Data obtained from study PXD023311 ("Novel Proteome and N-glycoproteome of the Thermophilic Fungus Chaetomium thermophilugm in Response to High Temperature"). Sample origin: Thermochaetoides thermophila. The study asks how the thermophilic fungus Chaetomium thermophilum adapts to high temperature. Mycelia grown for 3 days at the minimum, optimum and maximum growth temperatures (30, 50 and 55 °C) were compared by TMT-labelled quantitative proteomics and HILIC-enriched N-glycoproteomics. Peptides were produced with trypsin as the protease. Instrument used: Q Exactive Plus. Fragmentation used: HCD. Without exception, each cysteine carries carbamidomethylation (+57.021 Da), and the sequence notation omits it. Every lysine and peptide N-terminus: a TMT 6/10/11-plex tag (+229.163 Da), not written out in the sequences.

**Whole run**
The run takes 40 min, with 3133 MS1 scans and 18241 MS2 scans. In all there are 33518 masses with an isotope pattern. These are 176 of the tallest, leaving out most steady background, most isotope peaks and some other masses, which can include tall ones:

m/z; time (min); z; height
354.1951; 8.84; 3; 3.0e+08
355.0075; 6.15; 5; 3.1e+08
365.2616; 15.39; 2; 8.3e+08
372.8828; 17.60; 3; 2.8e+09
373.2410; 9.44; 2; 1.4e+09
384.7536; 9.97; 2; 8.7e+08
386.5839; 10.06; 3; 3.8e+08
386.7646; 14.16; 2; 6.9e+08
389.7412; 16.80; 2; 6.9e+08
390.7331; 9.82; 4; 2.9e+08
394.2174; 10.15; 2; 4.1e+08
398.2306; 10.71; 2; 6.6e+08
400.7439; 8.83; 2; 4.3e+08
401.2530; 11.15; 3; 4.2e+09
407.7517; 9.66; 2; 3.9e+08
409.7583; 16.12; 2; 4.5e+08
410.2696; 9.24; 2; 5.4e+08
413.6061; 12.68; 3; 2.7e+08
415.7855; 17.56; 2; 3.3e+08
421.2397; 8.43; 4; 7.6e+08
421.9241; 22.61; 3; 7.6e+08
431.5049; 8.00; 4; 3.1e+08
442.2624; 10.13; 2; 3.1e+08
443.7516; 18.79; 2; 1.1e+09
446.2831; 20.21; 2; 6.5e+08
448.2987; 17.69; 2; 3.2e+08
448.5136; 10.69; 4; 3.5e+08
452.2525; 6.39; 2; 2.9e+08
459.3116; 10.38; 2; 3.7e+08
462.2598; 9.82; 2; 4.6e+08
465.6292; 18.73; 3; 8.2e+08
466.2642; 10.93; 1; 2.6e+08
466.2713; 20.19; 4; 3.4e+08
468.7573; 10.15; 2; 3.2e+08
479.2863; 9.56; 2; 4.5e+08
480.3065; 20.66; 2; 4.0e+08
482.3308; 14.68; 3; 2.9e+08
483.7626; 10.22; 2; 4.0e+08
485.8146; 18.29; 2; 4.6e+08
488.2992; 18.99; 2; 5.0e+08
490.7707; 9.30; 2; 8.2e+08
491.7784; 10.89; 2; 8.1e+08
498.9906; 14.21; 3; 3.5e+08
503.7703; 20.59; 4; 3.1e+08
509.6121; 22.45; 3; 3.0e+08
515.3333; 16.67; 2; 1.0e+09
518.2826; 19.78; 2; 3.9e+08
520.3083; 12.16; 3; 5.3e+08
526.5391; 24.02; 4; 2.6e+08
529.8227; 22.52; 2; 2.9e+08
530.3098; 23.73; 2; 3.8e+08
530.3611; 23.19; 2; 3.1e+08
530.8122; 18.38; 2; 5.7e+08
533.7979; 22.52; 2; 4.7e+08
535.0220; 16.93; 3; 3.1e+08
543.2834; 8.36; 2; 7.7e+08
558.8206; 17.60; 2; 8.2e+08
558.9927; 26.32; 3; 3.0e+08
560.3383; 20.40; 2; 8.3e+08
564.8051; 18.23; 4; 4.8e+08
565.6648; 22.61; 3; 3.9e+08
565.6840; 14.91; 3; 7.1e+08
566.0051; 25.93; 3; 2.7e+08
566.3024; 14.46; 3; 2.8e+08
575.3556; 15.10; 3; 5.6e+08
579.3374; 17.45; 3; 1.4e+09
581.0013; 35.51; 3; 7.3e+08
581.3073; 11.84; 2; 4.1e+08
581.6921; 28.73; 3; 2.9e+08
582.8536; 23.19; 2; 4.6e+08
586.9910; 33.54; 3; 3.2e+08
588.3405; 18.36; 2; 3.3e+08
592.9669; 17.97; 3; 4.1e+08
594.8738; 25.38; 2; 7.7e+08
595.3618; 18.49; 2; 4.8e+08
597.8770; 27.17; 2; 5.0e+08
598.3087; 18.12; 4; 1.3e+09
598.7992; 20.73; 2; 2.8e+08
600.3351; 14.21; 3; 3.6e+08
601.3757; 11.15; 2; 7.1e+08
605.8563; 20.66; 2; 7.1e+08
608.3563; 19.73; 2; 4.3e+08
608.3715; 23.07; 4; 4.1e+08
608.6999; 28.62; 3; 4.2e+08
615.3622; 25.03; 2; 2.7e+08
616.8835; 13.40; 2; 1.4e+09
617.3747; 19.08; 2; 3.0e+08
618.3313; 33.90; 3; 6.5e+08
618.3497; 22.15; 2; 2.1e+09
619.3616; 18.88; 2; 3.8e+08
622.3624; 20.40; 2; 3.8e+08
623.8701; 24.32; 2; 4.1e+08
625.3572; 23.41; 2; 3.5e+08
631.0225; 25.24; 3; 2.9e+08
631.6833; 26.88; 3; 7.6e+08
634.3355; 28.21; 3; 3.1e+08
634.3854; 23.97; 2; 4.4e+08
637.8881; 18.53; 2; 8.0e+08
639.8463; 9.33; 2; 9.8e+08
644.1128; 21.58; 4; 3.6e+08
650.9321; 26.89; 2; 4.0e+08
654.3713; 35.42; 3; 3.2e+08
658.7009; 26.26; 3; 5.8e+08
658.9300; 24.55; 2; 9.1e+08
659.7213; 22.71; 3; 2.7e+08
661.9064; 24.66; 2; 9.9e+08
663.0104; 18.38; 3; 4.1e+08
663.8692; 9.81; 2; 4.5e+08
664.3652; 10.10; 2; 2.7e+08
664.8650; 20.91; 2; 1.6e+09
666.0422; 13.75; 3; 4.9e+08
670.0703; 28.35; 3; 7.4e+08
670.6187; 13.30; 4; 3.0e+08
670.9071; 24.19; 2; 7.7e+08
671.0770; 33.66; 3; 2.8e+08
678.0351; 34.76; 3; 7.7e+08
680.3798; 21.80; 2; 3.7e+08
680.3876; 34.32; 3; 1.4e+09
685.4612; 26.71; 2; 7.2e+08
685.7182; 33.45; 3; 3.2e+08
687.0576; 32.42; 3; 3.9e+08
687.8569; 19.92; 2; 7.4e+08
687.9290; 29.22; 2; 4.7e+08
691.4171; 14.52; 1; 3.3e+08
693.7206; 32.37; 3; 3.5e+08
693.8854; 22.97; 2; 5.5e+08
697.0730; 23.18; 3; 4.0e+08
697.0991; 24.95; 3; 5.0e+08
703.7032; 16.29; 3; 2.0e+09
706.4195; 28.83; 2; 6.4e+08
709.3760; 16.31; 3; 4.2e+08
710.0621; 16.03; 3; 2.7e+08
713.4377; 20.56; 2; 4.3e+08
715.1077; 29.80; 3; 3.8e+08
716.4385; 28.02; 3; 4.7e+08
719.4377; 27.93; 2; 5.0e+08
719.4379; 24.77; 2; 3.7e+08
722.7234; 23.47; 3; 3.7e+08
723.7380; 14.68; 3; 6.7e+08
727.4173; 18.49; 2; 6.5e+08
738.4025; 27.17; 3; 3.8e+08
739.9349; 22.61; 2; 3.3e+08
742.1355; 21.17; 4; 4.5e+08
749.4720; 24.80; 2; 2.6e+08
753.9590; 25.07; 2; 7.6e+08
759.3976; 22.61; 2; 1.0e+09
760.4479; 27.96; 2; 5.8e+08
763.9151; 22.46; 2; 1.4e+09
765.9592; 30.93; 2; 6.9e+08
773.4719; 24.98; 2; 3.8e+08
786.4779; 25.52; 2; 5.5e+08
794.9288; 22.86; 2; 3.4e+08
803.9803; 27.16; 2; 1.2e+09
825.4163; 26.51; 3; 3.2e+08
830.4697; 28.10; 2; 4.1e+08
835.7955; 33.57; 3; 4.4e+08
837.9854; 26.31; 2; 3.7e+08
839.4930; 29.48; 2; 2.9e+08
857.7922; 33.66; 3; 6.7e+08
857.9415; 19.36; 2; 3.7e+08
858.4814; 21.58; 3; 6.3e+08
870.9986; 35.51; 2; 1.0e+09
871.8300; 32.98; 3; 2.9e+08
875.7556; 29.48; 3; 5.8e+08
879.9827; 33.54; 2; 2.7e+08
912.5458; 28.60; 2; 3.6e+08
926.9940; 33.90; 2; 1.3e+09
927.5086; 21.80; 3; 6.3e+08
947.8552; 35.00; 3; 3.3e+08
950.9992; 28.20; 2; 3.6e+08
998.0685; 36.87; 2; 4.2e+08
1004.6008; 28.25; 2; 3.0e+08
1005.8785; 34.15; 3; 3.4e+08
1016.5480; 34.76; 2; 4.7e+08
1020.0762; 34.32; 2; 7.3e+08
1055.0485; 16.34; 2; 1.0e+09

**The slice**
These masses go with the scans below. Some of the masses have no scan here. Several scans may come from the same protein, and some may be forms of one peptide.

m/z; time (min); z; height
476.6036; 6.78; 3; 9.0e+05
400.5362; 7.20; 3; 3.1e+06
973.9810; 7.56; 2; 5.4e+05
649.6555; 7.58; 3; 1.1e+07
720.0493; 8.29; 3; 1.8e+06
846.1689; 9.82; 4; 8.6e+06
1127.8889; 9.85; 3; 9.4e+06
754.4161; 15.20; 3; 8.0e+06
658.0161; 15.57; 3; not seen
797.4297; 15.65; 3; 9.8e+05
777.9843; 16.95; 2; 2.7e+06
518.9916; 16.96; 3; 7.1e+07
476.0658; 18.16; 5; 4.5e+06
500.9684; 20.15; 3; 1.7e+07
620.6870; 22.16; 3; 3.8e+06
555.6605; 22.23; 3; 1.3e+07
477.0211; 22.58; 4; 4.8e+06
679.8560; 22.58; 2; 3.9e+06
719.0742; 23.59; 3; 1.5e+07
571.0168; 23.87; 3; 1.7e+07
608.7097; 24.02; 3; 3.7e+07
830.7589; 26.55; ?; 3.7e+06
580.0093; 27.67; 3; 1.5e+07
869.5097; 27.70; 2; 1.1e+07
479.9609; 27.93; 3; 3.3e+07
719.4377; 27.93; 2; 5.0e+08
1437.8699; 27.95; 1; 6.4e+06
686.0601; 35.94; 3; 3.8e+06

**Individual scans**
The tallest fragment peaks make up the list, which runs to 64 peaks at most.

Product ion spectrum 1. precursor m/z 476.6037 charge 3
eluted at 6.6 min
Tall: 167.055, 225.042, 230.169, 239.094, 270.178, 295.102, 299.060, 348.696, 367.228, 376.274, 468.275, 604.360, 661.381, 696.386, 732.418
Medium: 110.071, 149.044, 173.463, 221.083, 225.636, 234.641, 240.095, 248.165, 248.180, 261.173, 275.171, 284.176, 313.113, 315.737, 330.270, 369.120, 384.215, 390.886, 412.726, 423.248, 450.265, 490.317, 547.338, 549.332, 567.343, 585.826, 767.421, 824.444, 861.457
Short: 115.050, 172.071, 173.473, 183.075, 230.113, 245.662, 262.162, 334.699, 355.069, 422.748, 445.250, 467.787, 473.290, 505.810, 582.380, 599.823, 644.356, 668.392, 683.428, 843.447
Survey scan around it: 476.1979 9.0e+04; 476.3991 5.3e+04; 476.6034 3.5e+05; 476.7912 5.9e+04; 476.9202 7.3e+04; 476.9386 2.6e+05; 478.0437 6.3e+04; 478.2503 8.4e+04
Labelled peaks:
376.274: y1
490.317: y2
245.662: y2++
547.338: y3
604.360: y4
661.381: y5
732.418: y6
861.457: y7
367.228: b1
468.275: b2
234.641: b2++
567.343: b3
284.176: b3++
696.386: b4
348.696: b4++
767.421: b5
384.215: b5++
824.444: b6
412.726: b6++
473.290: y2-NH3
644.356: y5-NH3
843.447: y7-H2O
450.265: b2-H2O
225.636: b2-H2O++
549.332: b3-H2O
275.171: b3-H2O++
668.392: a4
115.050: internal-GG
172.071: internal-GN
110.071: imm. H
230.169: tag ion
Likeliest peptide: HTVEAGGGNK, confident

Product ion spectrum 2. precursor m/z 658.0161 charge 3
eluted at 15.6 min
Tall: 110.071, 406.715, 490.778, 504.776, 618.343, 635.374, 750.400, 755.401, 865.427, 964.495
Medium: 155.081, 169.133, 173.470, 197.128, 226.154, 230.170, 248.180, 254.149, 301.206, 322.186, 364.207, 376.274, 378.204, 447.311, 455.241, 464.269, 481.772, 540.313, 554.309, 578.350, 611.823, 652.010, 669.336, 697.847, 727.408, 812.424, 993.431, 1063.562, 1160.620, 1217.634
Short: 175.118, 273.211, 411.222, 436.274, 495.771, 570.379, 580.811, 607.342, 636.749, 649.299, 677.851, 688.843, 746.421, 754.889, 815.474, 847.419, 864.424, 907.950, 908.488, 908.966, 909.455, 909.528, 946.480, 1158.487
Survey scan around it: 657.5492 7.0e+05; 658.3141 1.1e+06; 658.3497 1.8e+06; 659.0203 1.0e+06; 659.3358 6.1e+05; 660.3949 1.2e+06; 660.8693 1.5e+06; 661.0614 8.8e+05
Labelled peaks:
376.274: y1
447.311: y2
578.350: y3
635.374: y4
750.400: y5
865.427: y6
964.495: y7
1063.562: y8
1160.620: y9
580.811: y9++
1217.634: y10
677.851: y11++
754.889: y13++
301.206: b1
464.269: b2
618.343: b4
755.401: b5
378.204: b5++
812.424: b6
406.715: b6++
455.241: b7++
504.776: b8++
554.309: b9++
611.823: b10++
669.336: b11++
697.847: b12++
847.419: y6-H2O
946.480: y7-H2O
495.771: b8-H2O++
688.843: b12-H2O++
273.211: a1
436.274: a2
727.408: a5
652.010: p-H2O+++
155.081: internal-PG
169.133: internal-PV-CO
197.128: internal-PV
254.149: internal-GPV
411.222: internal-PVVD
110.071: imm. H
230.170: tag ion
Likeliest peptide: AYPGHGPVVDDGMAK, confident

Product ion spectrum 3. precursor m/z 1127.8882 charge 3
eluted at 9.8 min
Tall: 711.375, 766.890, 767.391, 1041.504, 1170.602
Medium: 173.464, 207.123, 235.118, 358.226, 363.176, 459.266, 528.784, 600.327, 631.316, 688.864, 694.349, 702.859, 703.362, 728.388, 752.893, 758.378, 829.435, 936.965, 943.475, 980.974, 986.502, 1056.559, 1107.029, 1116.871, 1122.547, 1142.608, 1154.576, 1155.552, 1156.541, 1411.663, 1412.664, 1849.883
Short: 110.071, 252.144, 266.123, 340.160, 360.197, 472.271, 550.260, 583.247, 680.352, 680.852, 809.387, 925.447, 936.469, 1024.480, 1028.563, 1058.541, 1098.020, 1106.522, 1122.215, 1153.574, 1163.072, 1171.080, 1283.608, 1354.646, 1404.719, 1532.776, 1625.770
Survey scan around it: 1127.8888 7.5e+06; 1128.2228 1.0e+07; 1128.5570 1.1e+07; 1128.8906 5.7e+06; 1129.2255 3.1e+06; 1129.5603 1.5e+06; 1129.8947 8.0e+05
Labelled peaks:
360.197: y3
459.266: y4
631.316: y6
1041.504: y10
1155.552: y11
1283.608: y12
1354.646: y13
1411.663: y14
1849.883: y18
925.447: y18++
1106.522: y21++
358.226: b1
472.271: b2
600.327: b3
728.388: b4
829.435: b5
943.475: b6
1056.559: b7
1170.602: b8
1404.719: b10
702.859: b10++
1532.776: b11
766.890: b11++
936.469: b14++
1171.080: b19++
1024.480: y10-NH3
1098.020: y21-NH3++
1153.574: b8-NH3
694.349: b10-NH3++
758.378: b11-NH3++
1028.563: a7
1142.608: a8
1122.215: p-NH3+++
207.123: internal-PH-CO
235.118: internal-PH
266.123: internal-HQ
340.160: internal-PQN
363.176: internal-PHQ
583.247: internal-PGQQGD
110.071: imm. H
703.362: b10++ 13C
767.391: b11++ 13C
936.965: b14++ 13C
1107.029: y21++ 13C
1154.576: b8-NH3 13C
1412.664: y14 13C
Likeliest peptide: QNQQTNLNPHQPQNVGAQNPGQQGDVQGR, confident

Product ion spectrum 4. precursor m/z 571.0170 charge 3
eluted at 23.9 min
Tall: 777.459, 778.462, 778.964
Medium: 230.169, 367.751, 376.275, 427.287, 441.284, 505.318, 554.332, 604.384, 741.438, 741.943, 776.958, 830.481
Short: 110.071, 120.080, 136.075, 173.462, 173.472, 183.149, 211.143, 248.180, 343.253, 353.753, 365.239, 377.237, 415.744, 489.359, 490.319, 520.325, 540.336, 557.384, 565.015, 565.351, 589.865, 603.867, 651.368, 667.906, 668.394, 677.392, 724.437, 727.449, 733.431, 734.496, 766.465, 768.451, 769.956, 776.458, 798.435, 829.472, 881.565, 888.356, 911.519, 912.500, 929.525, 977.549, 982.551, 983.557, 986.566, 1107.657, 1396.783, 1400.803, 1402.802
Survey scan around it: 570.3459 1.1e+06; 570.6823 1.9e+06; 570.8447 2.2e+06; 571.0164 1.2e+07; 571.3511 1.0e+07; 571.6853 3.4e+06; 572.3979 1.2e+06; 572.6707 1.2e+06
Labelled peaks:
376.275: y1
505.318: y2
604.384: y3
733.431: y4
830.481: y5
415.744: y5++
977.549: y6
667.906: y7++
377.237: b1
734.496: b2
367.751: b2++
881.565: b3
441.284: b3++
1107.657: b5
554.332: b5++
603.867: b6++
668.394: b7++
565.015: p-H2O+++
120.080: imm. F
230.169: tag ion
565.351: p-H2O+++ 13C
Likeliest peptide: FKFPEVEK, confident

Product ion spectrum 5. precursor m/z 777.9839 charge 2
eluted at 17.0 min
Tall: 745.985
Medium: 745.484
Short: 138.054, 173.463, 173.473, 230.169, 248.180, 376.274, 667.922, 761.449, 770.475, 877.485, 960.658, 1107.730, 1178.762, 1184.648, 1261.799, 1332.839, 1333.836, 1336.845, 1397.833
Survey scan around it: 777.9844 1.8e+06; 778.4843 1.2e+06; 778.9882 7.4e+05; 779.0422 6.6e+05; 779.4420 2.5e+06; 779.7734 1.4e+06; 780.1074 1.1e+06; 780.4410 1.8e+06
Labelled peaks:
376.274: y1
960.658: y5
1107.730: y6
1178.762: y7
745.985: p-CH4SO++
230.169: tag ion
Likeliest peptide: M(+15.99)AFGGLKK, fairly confident

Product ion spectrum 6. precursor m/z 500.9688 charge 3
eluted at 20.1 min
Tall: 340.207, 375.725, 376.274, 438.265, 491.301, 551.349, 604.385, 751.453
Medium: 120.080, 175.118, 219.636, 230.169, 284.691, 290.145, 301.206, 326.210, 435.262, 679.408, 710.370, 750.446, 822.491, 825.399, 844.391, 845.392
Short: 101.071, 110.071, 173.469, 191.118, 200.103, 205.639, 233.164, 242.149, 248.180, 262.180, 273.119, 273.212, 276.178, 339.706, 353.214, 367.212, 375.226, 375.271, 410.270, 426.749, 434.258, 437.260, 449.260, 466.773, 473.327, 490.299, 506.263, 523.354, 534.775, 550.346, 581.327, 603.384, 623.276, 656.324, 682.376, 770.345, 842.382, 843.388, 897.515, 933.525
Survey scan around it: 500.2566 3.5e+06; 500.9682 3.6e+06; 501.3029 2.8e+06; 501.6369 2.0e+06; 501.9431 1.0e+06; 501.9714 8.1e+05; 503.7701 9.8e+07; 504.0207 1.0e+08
Labelled peaks:
376.274: y1
491.301: y2
604.385: y3
751.453: y4
822.491: y5
301.206: b1
438.265: b2
219.636: b2++
551.349: b3
276.178: b3++
679.408: b4
340.207: b4++
750.446: b5
375.725: b5++
897.515: b6
449.260: b6++
933.525: y6-NH3
466.773: y6-H2O++
367.212: b5-NH3++
273.212: a1
410.270: a2
523.354: a3
200.103: internal-QA
242.149: internal-LQ
101.071: imm. Q
110.071: imm. H
120.080: imm. F
230.169: tag ion
Likeliest peptide: AHLQAFIDK, confident

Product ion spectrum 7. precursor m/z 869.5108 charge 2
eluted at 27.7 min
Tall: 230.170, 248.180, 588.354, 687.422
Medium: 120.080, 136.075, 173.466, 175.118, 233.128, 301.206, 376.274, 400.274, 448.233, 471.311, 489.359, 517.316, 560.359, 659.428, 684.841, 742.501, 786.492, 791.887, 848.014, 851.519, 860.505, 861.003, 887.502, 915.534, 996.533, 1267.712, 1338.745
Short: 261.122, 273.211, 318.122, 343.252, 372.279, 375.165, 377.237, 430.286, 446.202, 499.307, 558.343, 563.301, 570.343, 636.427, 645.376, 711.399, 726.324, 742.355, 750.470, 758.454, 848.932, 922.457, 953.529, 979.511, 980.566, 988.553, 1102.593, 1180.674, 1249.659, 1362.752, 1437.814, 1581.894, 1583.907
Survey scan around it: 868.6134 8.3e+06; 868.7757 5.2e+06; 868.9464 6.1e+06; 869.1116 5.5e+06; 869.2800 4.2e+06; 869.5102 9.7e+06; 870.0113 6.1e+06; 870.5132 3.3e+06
Labelled peaks:
376.274: y1
489.359: y2
636.427: y3
750.470: y4
851.519: y5
980.566: y6
1180.674: y8
1267.712: y9
1338.745: y10
1437.814: y11
301.206: b1
400.274: b2
471.311: b3
558.343: b4
645.376: b5
758.454: b6
887.502: b7
988.553: b8
1102.593: b9
1249.659: b10
1362.752: b11
273.211: a1
372.279: a2
860.505: p-H2O++
861.003: p-NH3++
120.080: imm. F
230.170: tag ion
Likeliest peptide: AVASSLETNFLK, confident

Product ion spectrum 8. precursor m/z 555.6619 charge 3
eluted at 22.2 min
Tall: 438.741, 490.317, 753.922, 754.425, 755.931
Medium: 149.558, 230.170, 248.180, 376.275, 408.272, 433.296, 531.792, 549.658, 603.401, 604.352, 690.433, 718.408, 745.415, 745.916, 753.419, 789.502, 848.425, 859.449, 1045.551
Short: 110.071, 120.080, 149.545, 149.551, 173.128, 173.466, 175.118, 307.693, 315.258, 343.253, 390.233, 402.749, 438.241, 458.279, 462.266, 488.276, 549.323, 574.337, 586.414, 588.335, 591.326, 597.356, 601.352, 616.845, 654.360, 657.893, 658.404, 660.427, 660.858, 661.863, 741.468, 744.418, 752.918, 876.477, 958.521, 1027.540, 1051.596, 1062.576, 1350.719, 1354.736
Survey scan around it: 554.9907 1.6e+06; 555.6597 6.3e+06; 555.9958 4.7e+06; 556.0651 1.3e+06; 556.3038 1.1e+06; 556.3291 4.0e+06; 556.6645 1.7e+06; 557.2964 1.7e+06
Labelled peaks:
376.275: y1
433.296: y2
490.317: y3
603.401: y4
690.433: y5
789.502: y6
1051.596: y8
604.352: y9++
661.863: y10++
343.253: b1
458.279: b2
307.693: b3++
876.477: b5
438.741: b5++
488.276: b6++
1062.576: b7
531.792: b7++
588.335: b8++
616.845: b9++
597.356: b3-NH3
744.418: b4-NH3
859.449: b5-NH3
958.521: b6-NH3
1045.551: b7-NH3
315.258: a1
549.658: p-H2O+++
120.080: imm. F
230.170: tag ion
Likeliest peptide: IDRFDVSIGGK, confident

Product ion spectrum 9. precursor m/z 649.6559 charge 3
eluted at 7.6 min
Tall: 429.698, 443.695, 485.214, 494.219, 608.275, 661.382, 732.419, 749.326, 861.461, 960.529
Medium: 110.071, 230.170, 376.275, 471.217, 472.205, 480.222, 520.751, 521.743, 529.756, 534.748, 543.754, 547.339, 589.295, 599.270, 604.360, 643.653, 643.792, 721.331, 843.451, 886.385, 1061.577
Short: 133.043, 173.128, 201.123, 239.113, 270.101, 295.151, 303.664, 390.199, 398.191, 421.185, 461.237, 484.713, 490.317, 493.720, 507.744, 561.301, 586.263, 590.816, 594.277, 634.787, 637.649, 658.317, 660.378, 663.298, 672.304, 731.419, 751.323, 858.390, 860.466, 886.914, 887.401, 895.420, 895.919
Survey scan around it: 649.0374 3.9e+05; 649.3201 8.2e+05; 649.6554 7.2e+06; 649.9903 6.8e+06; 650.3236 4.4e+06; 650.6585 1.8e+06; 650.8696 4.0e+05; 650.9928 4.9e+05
Compared with scan 1, this peptide measures about 519.16 Da heavier. The peaks in common include scan 1's y1, y2, y3, y4, y5, y6 and y7. Moved by the same mass, divided by the ion's charge: scan 1's b1 to 886.385 (b5 here), b2++ to 494.219 (b6++ here), b3++ to 543.754 (b7++ here), b4++ to 608.275 (b8++ here), b5++ to 643.792 (b9++ here).
Labelled peaks:
376.275: y1
490.317: y2
547.339: y3
604.360: y4
661.382: y5
732.419: y6
861.461: y7
960.529: y8
1061.577: y9
390.199: b1
461.237: b2
589.295: b3
749.326: b4
886.385: b5
443.695: b5++
494.219: b6++
543.754: b7++
608.275: b8++
643.792: b9++
672.304: b10++
843.451: y7-H2O
590.816: y10-H2O++
485.214: b6-H2O++
534.748: b7-H2O++
599.270: b8-H2O++
634.787: b9-H2O++
663.298: b10-H2O++
561.301: a3
721.331: a4
858.390: a5
643.653: p-H2O+++
173.128: internal-TV-CO
201.123: internal-TV
239.113: internal-HT
110.071: imm. H
133.043: imm. C(cam)
230.170: tag ion
Likeliest peptide: CAQCHTVEAGGGNK, confident

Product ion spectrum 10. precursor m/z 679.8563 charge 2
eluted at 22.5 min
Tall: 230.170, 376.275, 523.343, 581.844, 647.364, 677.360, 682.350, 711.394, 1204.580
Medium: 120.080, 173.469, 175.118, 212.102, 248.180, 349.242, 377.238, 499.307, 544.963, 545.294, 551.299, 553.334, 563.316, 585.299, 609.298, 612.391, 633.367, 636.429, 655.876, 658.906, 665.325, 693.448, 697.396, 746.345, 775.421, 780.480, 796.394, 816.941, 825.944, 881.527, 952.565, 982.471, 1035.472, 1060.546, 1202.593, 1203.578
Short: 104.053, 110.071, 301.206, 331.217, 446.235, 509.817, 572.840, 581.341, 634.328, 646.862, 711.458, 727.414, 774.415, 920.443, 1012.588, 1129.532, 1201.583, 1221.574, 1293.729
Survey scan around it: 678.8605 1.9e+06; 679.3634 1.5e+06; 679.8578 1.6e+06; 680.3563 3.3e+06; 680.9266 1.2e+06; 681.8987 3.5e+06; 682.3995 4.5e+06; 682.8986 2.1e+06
Labelled peaks:
175.118: y1
585.299: y5
682.350: y6
796.394: y7
982.471: y8
377.238: b1
563.316: b2
677.360: b3
774.415: b4
665.325: y6-NH3
349.242: a1
120.080: imm. F
230.170: tag ion
Likeliest peptide: FWNPPPSER, confident

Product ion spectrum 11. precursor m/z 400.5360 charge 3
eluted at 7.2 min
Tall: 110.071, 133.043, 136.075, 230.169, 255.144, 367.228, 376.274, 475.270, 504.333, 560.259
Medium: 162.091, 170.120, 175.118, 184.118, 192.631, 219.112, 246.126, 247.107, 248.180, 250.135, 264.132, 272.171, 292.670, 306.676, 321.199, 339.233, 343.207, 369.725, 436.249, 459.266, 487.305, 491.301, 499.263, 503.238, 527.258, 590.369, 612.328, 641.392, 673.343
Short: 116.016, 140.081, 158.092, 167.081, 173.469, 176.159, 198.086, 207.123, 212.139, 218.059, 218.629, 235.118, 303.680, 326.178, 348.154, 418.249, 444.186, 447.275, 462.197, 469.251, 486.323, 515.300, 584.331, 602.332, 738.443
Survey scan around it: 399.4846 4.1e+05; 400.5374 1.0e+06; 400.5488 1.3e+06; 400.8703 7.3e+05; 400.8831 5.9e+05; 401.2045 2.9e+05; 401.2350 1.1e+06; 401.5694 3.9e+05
Labelled peaks:
175.118: y1
272.171: y2
343.207: y3
503.238: y4
560.259: y5
673.343: y6
367.228: b1
184.118: b1++
527.258: b2
264.132: b2++
158.092: y1-NH3
255.144: y2-NH3
326.178: y3-NH3
339.233: a1
499.263: a2
218.059: internal-GC
110.071: imm. H
133.043: imm. C(cam)
230.169: tag ion
Likeliest peptide: HCIGCAPR, confident

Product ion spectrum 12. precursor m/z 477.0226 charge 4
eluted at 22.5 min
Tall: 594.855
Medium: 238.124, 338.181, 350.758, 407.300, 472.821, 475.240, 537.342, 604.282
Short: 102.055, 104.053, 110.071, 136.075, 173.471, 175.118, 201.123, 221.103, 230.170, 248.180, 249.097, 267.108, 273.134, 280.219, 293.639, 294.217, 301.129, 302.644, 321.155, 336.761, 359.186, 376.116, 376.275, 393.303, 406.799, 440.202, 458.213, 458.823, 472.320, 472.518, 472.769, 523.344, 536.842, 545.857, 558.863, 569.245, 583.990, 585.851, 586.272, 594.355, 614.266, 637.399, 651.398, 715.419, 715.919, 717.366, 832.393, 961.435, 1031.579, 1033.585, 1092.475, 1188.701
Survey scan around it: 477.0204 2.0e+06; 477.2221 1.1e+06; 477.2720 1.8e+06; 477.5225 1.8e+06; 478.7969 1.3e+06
Labelled peaks:
175.118: y1
338.181: y2
475.240: y3
238.124: y3++
604.282: y4
302.644: y4++
717.366: y5
359.186: y5++
832.393: y6
961.435: y7
1092.475: y8
294.217: b1++
350.758: b2++
407.300: b3++
472.821: b4++
537.342: b5++
1188.701: b6
594.855: b6++
651.398: b7++
715.919: b8++
458.213: y3-NH3
586.272: y4-H2O
293.639: y4-H2O++
585.851: b6-H2O++
472.518: p-H2O++++
472.769: p-NH3++++
249.097: internal-EH-H2O
267.108: internal-EH
273.134: internal-HY-CO
301.129: internal-HY
376.116: internal-MED
102.055: imm. E
104.053: imm. M
110.071: imm. H
136.075: imm. Y
230.170: tag ion
Likeliest peptide: KLIMEDIEHYR, confident

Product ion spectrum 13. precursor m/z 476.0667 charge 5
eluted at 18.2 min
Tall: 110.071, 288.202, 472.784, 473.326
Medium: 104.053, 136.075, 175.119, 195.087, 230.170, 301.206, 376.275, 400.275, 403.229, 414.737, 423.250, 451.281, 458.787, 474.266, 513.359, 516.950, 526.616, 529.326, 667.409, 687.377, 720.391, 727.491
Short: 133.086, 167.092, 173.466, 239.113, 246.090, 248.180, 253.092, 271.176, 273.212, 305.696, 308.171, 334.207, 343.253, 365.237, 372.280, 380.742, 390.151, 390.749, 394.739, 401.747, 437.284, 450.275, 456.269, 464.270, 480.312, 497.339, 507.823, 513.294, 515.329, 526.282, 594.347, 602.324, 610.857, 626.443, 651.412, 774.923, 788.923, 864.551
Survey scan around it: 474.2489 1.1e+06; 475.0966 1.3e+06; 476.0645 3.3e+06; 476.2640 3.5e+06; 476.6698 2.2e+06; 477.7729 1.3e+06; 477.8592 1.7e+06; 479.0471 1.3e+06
Labelled peaks:
175.119: y1
288.202: y2
403.229: y3
474.266: y4
687.377: y7
301.206: b1
400.275: b2
513.359: b3
626.443: b4
727.491: b5
864.551: b6
594.347: b8++
720.391: b10++
788.923: b11++
526.282: b11+++
271.176: y2-NH3
273.212: a1
372.280: a2
308.171: internal-HIG
390.151: internal-HHD
110.071: imm. H
230.170: tag ion
526.616: b11+++ 13C
Likeliest peptide: AVILTHWHHDHIGGVADLR, fairly confident

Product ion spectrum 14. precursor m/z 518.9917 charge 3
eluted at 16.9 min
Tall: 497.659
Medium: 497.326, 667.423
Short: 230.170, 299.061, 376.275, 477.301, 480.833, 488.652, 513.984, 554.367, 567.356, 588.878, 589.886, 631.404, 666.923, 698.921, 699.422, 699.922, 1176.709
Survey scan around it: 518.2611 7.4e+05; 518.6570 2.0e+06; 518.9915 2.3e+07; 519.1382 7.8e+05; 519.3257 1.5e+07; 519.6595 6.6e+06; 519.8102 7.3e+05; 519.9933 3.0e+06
Labelled peaks:
376.275: y1
480.833: y5++
554.367: y6++
589.886: y7++
497.659: p-CH4SO+++
230.170: tag ion
Likeliest peptide: M(+15.99)AFGGLKK, fairly confident

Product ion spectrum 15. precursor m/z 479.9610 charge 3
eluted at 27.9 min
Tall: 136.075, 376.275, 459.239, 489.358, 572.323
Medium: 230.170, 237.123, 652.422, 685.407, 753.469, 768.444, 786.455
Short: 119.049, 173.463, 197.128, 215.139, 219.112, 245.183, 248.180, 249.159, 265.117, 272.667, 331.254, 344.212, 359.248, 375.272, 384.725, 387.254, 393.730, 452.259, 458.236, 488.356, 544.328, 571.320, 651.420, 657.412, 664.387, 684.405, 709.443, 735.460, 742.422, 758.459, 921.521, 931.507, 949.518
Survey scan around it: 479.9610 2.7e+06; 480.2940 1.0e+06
Labelled peaks:
376.275: y1
489.358: y2
245.183: y2++
652.422: y3
753.469: y4
344.212: b1
459.239: b2
572.323: b3
685.407: b4
786.455: b5
949.518: b6
359.248: y1-NH3
735.460: y4-H2O
768.444: b5-H2O
931.507: b6-H2O
544.328: a3
657.412: a4
758.459: a5
921.521: a6
197.128: internal-IT-H2O
215.139: internal-IT
237.123: internal-TY-CO
265.117: internal-TY
136.075: imm. Y
230.170: tag ion
Likeliest peptide: NDLITYLK, confident

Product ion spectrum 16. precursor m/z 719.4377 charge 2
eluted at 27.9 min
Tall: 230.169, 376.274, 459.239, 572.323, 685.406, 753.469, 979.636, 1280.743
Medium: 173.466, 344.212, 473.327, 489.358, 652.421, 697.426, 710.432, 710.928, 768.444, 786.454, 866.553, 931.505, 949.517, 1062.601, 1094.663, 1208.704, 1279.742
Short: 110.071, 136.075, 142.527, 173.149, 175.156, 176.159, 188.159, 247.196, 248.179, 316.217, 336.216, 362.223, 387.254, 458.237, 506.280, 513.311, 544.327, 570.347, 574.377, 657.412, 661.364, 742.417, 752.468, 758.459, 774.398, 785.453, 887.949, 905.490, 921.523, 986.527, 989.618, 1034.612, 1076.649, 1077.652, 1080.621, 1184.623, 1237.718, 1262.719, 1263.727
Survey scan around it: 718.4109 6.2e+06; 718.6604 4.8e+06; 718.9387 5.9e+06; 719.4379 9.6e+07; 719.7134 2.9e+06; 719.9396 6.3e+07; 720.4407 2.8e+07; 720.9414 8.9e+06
The same neutral mass as scan 15, in a different charge state and at about the same time. The peaks in common include that scan's b3, b4, b5, b6, y1, y2, y3 and y4.
Labelled peaks:
376.274: y1
489.358: y2
652.421: y3
753.469: y4
866.553: y5
979.636: y6
1094.663: y7
344.212: b1
459.239: b2
572.323: b3
685.406: b4
786.454: b5
949.517: b6
1062.601: b7
1076.649: y7-H2O
768.444: b5-H2O
931.505: b6-H2O
316.217: a1
544.327: a3
657.412: a4
758.459: a5
921.523: a6
1034.612: a7
710.432: p-H2O++
710.928: p-NH3++
136.075: imm. Y
230.169: tag ion
1077.652: y7-H2O 13C
Likeliest peptide: NDLITYLK, confident

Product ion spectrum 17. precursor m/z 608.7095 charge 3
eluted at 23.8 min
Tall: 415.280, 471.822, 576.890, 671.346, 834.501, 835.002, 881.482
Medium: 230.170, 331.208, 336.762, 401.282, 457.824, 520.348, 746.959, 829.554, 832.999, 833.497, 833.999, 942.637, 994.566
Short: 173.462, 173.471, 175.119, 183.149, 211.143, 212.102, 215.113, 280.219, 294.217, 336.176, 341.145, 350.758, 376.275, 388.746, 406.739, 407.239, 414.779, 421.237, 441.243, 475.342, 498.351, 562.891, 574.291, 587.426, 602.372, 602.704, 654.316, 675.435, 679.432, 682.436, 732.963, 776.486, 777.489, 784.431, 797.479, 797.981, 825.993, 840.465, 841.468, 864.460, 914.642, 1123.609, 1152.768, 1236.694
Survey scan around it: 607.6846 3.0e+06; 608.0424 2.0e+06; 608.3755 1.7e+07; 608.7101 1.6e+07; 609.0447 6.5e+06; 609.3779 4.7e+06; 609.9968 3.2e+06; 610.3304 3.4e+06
Labelled peaks:
175.119: y1
331.208: y3
574.291: y5
671.346: y6
336.176: y6++
784.431: y7
881.482: y8
441.243: y8++
994.566: y9
1123.609: y10
1236.694: y11
587.426: b1
294.217: b1++
350.758: b2++
829.554: b3
415.280: b3++
942.637: b4
471.822: b4++
520.348: b5++
1152.768: b6
576.890: b6++
682.436: b8++
746.959: b9++
215.113: y2-NH3
654.316: y6-NH3
864.460: y8-NH3
914.642: a4
602.372: p-H2O+++
602.704: p-NH3+++
183.149: internal-IP-CO
211.143: internal-IP
212.102: internal-PN
341.145: internal-PNE
230.170: tag ion
Likeliest peptide: KIEIPLPNEVGR with an M+1 precursor, confident

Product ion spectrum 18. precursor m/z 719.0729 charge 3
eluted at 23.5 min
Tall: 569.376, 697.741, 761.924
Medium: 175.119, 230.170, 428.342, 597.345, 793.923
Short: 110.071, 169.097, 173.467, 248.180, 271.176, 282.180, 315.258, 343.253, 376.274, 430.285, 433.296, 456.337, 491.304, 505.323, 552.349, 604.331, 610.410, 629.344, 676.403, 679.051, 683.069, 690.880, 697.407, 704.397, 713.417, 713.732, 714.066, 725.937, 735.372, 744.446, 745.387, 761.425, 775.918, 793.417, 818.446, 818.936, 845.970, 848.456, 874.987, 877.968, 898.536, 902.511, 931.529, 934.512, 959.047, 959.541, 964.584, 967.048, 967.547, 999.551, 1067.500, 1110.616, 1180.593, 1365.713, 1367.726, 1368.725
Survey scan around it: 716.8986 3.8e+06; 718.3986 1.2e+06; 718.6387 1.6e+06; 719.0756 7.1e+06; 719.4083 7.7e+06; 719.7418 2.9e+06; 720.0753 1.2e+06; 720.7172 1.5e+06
Labelled peaks:
175.119: y1
569.376: y5
898.536: y8
1110.616: y10
690.880: y12++
343.253: b1
456.337: b2
629.344: b9++
793.923: b12++
877.968: b14++
934.512: b15++
271.176: y2-NH3
552.349: y5-NH3
610.410: b4-CH4SO
315.258: a1
428.342: a2
697.741: p-CH4SO+++
282.180: internal-PAL
230.170: tag ion
Likeliest peptide: IIM(+15.99)ATNRPDTLDPALLR, confident

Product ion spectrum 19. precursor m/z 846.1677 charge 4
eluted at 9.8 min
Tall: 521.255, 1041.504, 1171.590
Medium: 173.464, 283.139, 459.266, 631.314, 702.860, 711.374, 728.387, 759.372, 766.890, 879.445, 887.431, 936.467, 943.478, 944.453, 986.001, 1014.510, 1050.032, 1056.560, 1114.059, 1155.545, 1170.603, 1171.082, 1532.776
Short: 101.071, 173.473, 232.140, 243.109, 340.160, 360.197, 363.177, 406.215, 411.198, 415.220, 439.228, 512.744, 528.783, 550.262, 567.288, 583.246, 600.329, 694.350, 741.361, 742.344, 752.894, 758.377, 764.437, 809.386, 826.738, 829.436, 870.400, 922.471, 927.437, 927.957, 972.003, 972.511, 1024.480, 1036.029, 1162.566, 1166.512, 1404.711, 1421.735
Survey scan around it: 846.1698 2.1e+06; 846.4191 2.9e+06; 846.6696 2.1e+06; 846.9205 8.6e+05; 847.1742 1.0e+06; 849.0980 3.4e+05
The same neutral mass as scan 3, at another charge and at about the same time. Shared peaks include that scan's b11++, b14++, b19++, y3, y4, y6, y10 and y11.
Labelled peaks:
232.140: y2
360.197: y3
459.266: y4
631.314: y6
759.372: y7
887.431: y8
944.453: y9
1041.504: y10
521.255: y10++
1155.545: y11
600.329: b3
728.387: b4
829.436: b5
943.478: b6
1056.560: b7
1170.603: b8
1404.711: b10
702.860: b10++
1532.776: b11
766.890: b11++
879.445: b13++
936.467: b14++
986.001: b15++
1014.510: b16++
1050.032: b17++
1114.059: b18++
1171.082: b19++
741.361: y7-H2O
742.344: y7-NH3
870.400: y8-NH3
1024.480: y10-NH3
512.744: y10-NH3++
694.350: b10-NH3++
758.377: b11-NH3++
927.957: b14-NH3++
1162.566: b19-NH3++
243.109: internal-NQ
283.139: internal-PGQ
340.160: internal-PQN
363.177: internal-PHQ
411.198: internal-AQNP
439.228: internal-NLNP
567.288: internal-PQNVGA
583.246: internal-PGQQGD
101.071: imm. Q
1171.590: b19++ 13C
Likeliest peptide: QNQQTNLNPHQPQNVGAQNPGQQGDVQGR, confident

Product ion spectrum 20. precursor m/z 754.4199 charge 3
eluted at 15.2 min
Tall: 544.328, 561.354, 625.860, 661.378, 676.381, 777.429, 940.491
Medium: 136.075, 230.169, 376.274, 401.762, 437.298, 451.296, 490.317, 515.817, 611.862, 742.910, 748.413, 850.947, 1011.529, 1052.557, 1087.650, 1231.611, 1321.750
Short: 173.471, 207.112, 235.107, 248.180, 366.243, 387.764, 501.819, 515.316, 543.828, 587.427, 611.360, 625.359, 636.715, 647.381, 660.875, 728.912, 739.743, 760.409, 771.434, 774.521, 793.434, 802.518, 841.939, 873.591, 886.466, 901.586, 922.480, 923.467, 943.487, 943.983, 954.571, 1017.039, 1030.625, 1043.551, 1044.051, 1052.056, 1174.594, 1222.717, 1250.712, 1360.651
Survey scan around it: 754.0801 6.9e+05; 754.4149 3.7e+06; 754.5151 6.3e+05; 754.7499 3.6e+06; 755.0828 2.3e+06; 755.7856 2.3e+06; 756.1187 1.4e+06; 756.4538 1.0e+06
Labelled peaks:
376.274: y1
490.317: y2
561.354: y3
676.381: y4
777.429: y5
940.491: y6
1011.529: y7
1174.594: y8
1231.611: y9
1360.651: y10
587.427: b1
366.243: b3++
802.518: b4
401.762: b4++
901.586: b5
451.296: b5++
1030.625: b6
515.817: b6++
1087.650: b7
544.328: b7++
1250.712: b8
625.860: b8++
1321.750: b9
661.378: b9++
742.910: b10++
793.434: b11++
850.947: b12++
886.466: b13++
943.487: b14++
760.409: y5-NH3
922.480: y6-H2O
923.467: y6-NH3
841.939: b12-H2O++
774.521: a4
873.591: a5
1222.717: a8
748.413: p-H2O+++
207.112: internal-YA-CO
235.107: internal-YA
136.075: imm. Y
230.169: tag ion
943.983: b14++ 13C
Likeliest peptide: KSGAVEGYAYTDANK, fairly confident

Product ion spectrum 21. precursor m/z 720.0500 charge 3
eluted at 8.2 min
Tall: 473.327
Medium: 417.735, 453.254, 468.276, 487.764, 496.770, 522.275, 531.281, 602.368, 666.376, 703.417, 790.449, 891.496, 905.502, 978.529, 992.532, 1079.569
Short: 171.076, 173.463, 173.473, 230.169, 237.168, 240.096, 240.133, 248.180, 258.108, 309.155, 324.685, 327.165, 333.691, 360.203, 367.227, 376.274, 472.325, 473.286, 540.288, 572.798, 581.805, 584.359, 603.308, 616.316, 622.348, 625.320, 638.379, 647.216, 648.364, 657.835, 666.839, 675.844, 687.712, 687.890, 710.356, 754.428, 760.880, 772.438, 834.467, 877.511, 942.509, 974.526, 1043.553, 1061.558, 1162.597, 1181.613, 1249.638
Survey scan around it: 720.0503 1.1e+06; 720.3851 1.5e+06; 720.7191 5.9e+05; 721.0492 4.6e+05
Labelled peaks:
376.274: y1
473.327: y2
237.168: y2++
602.368: y3
703.417: y4
790.449: y5
891.496: y6
978.529: y7
367.227: b1
468.276: b2
666.376: b4
333.691: b4++
834.467: b6
417.735: b6++
905.502: b7
453.254: b7++
992.532: b8
496.770: b8++
1079.569: b9
540.288: b9++
584.359: y3-H2O
772.438: y5-H2O
648.364: b4-H2O
324.685: b4-H2O++
974.526: b8-H2O
487.764: b8-H2O++
1061.558: b9-H2O
531.281: b9-H2O++
1162.597: b10-H2O
581.805: b10-H2O++
1249.638: b11-H2O
625.320: b11-H2O++
675.844: b12-H2O++
638.379: a4
877.511: a7
240.133: internal-PAA
327.165: internal-PAAS
230.169: tag ion
Likeliest peptide: HTPTPAASSTSTSTEPK, confident

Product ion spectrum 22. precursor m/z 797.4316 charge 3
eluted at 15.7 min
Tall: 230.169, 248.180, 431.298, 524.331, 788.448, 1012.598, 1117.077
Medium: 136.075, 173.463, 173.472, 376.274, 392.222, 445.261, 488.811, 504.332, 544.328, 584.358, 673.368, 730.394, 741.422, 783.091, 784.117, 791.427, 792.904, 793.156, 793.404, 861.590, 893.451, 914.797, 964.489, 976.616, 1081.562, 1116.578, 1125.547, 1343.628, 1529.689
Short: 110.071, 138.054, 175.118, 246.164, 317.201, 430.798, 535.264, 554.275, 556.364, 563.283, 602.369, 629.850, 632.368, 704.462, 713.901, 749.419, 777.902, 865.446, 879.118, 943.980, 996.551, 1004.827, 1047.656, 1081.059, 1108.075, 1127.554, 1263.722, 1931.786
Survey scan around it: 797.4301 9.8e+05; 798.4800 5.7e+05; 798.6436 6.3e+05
Labelled peaks:
376.274: y1
504.332: y2
861.590: y3
431.298: y3++
976.616: y4
488.811: y4++
1047.656: y5
524.331: y5++
1263.722: y7
632.368: y7++
713.901: y8++
749.419: y9++
317.201: b1
445.261: b3
544.328: b4
673.368: b5
730.394: b6
893.451: b7
964.489: b8
1127.554: b9
1343.628: b11
1529.689: b13
943.980: b14++
791.427: p-H2O+++
136.075: imm. Y
230.169: tag ion
Likeliest peptide: SGAVEGYAYTDAN(+0.98)KQK, confident

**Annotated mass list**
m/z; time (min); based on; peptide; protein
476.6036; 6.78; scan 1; HTVEAGGGNK; Cytochrome c (G0RZG2)
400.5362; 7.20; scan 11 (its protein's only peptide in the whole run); HCIGCAPR; Inositol hexakisphosphate and diphosphoinositol-pentakisphosphate kinase (G0S899) (rests on one peptide)
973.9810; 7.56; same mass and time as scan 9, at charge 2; CAQCHTVEAGGGNK; Cytochrome c (G0RZG2)
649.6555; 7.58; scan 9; CAQCHTVEAGGGNK; Cytochrome c (G0RZG2)
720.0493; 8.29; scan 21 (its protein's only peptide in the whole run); HTPTPAASSTSTSTEPK; MoaB/Mog domain-containing protein (G0S6E0) (rests on one peptide)
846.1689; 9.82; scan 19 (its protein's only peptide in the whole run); QNQQTNLNPHQPQNVGAQNPGQQGDVQGR; EFM4 (rests on one peptide)
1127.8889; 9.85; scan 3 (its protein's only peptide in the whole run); QNQQTNLNPHQPQNVGAQNPGQQGDVQGR; EFM4 (rests on one peptide)
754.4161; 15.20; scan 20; KSGAVEGYAYTDANK; Cytochrome c (G0RZG2)
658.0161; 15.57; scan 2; AYPGHGPVVDDGMAK; Metallo-beta-lactamase domain-containing protein (G0SB38)
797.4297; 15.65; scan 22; SGAVEGYAYTDAN(+0.98)KQK; Cytochrome c (G0RZG2)
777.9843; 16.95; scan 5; M(+15.99)AFGGLKK; Cytochrome c (G0RZG2)
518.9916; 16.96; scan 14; M(+15.99)AFGGLKK; Cytochrome c (G0RZG2)
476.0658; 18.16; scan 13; AVILTHWHHDHIGGVADLR; Metallo-beta-lactamase domain-containing protein (G0SB38)
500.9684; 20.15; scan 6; AHLQAFIDK; ABC transporter domain-containing protein (G0SA53)
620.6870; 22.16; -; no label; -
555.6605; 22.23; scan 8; IDRFDVSIGGK; ABC transporter domain-containing protein (G0SA53)
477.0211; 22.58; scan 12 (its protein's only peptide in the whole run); KLIMEDIEHYR; Septin-type G domain-containing protein (G0S0R8) (rests on one peptide)
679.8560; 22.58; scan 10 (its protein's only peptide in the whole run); FWNPPPSER; 1,4-alpha-glucan-branching enzyme (G0RYC8) (rests on one peptide)
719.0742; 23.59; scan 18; IIM(+15.99)ATNRPDTLDPALLR; 26S protease subunit RPT4 (26S protease subunit SUG2)-like protein (G0RZQ0)
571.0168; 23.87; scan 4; FKFPEVEK; ABC transporter domain-containing protein (G0SA53)
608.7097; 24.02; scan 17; KIEIPLPNEVGR with an M+1 precursor; 26S protease subunit RPT4 (26S protease subunit SUG2)-like protein (G0RZQ0)
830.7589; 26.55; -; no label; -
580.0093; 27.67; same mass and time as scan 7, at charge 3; AVASSLETNFLK; 26S protease subunit RPT4 (26S protease subunit SUG2)-like protein (G0RZQ0)
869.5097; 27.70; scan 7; AVASSLETNFLK; 26S protease subunit RPT4 (26S protease subunit SUG2)-like protein (G0RZQ0)
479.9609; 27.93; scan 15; NDLITYLK; Cytochrome c (G0RZG2)
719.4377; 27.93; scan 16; NDLITYLK; Cytochrome c (G0RZG2)
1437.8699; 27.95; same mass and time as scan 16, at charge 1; NDLITYLK; Cytochrome c (G0RZG2)
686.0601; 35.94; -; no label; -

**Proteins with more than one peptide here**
- Scans 1, 5, 9, 14, 15, 16, 20 and 22: 6 peptides of Cytochrome c (CTHT_0002850, G0RZG2, Chaetomium thermophilum). These scans cover residues 19-32, 44-60, 85-92 and 97-104 of its 108 residues.
- Scans 2 and 13: 2 peptides of Metallo-beta-lactamase domain-containing protein (CTHT_0048770, G0SB38, Chaetomium thermophilum). These scans cover residues 82-100 and 220-234 of its 339 residues.
- Scans 4, 6 and 8: 3 peptides of ABC transporter domain-containing protein (CTHT_0041040, G0SA53, Chaetomium thermophilum). These scans cover residues 200-210, 474-482 and 517-524 of its 750 residues.
- Scans 7, 17 and 18: 3 peptides of 26S protease subunit RPT4 (26S protease subunit SUG2)-like protein (CTHT_0003750, G0RZQ0, Chaetomium thermophilum). These scans cover residues 188-199, 277-293 and 300-311 of its 391 residues.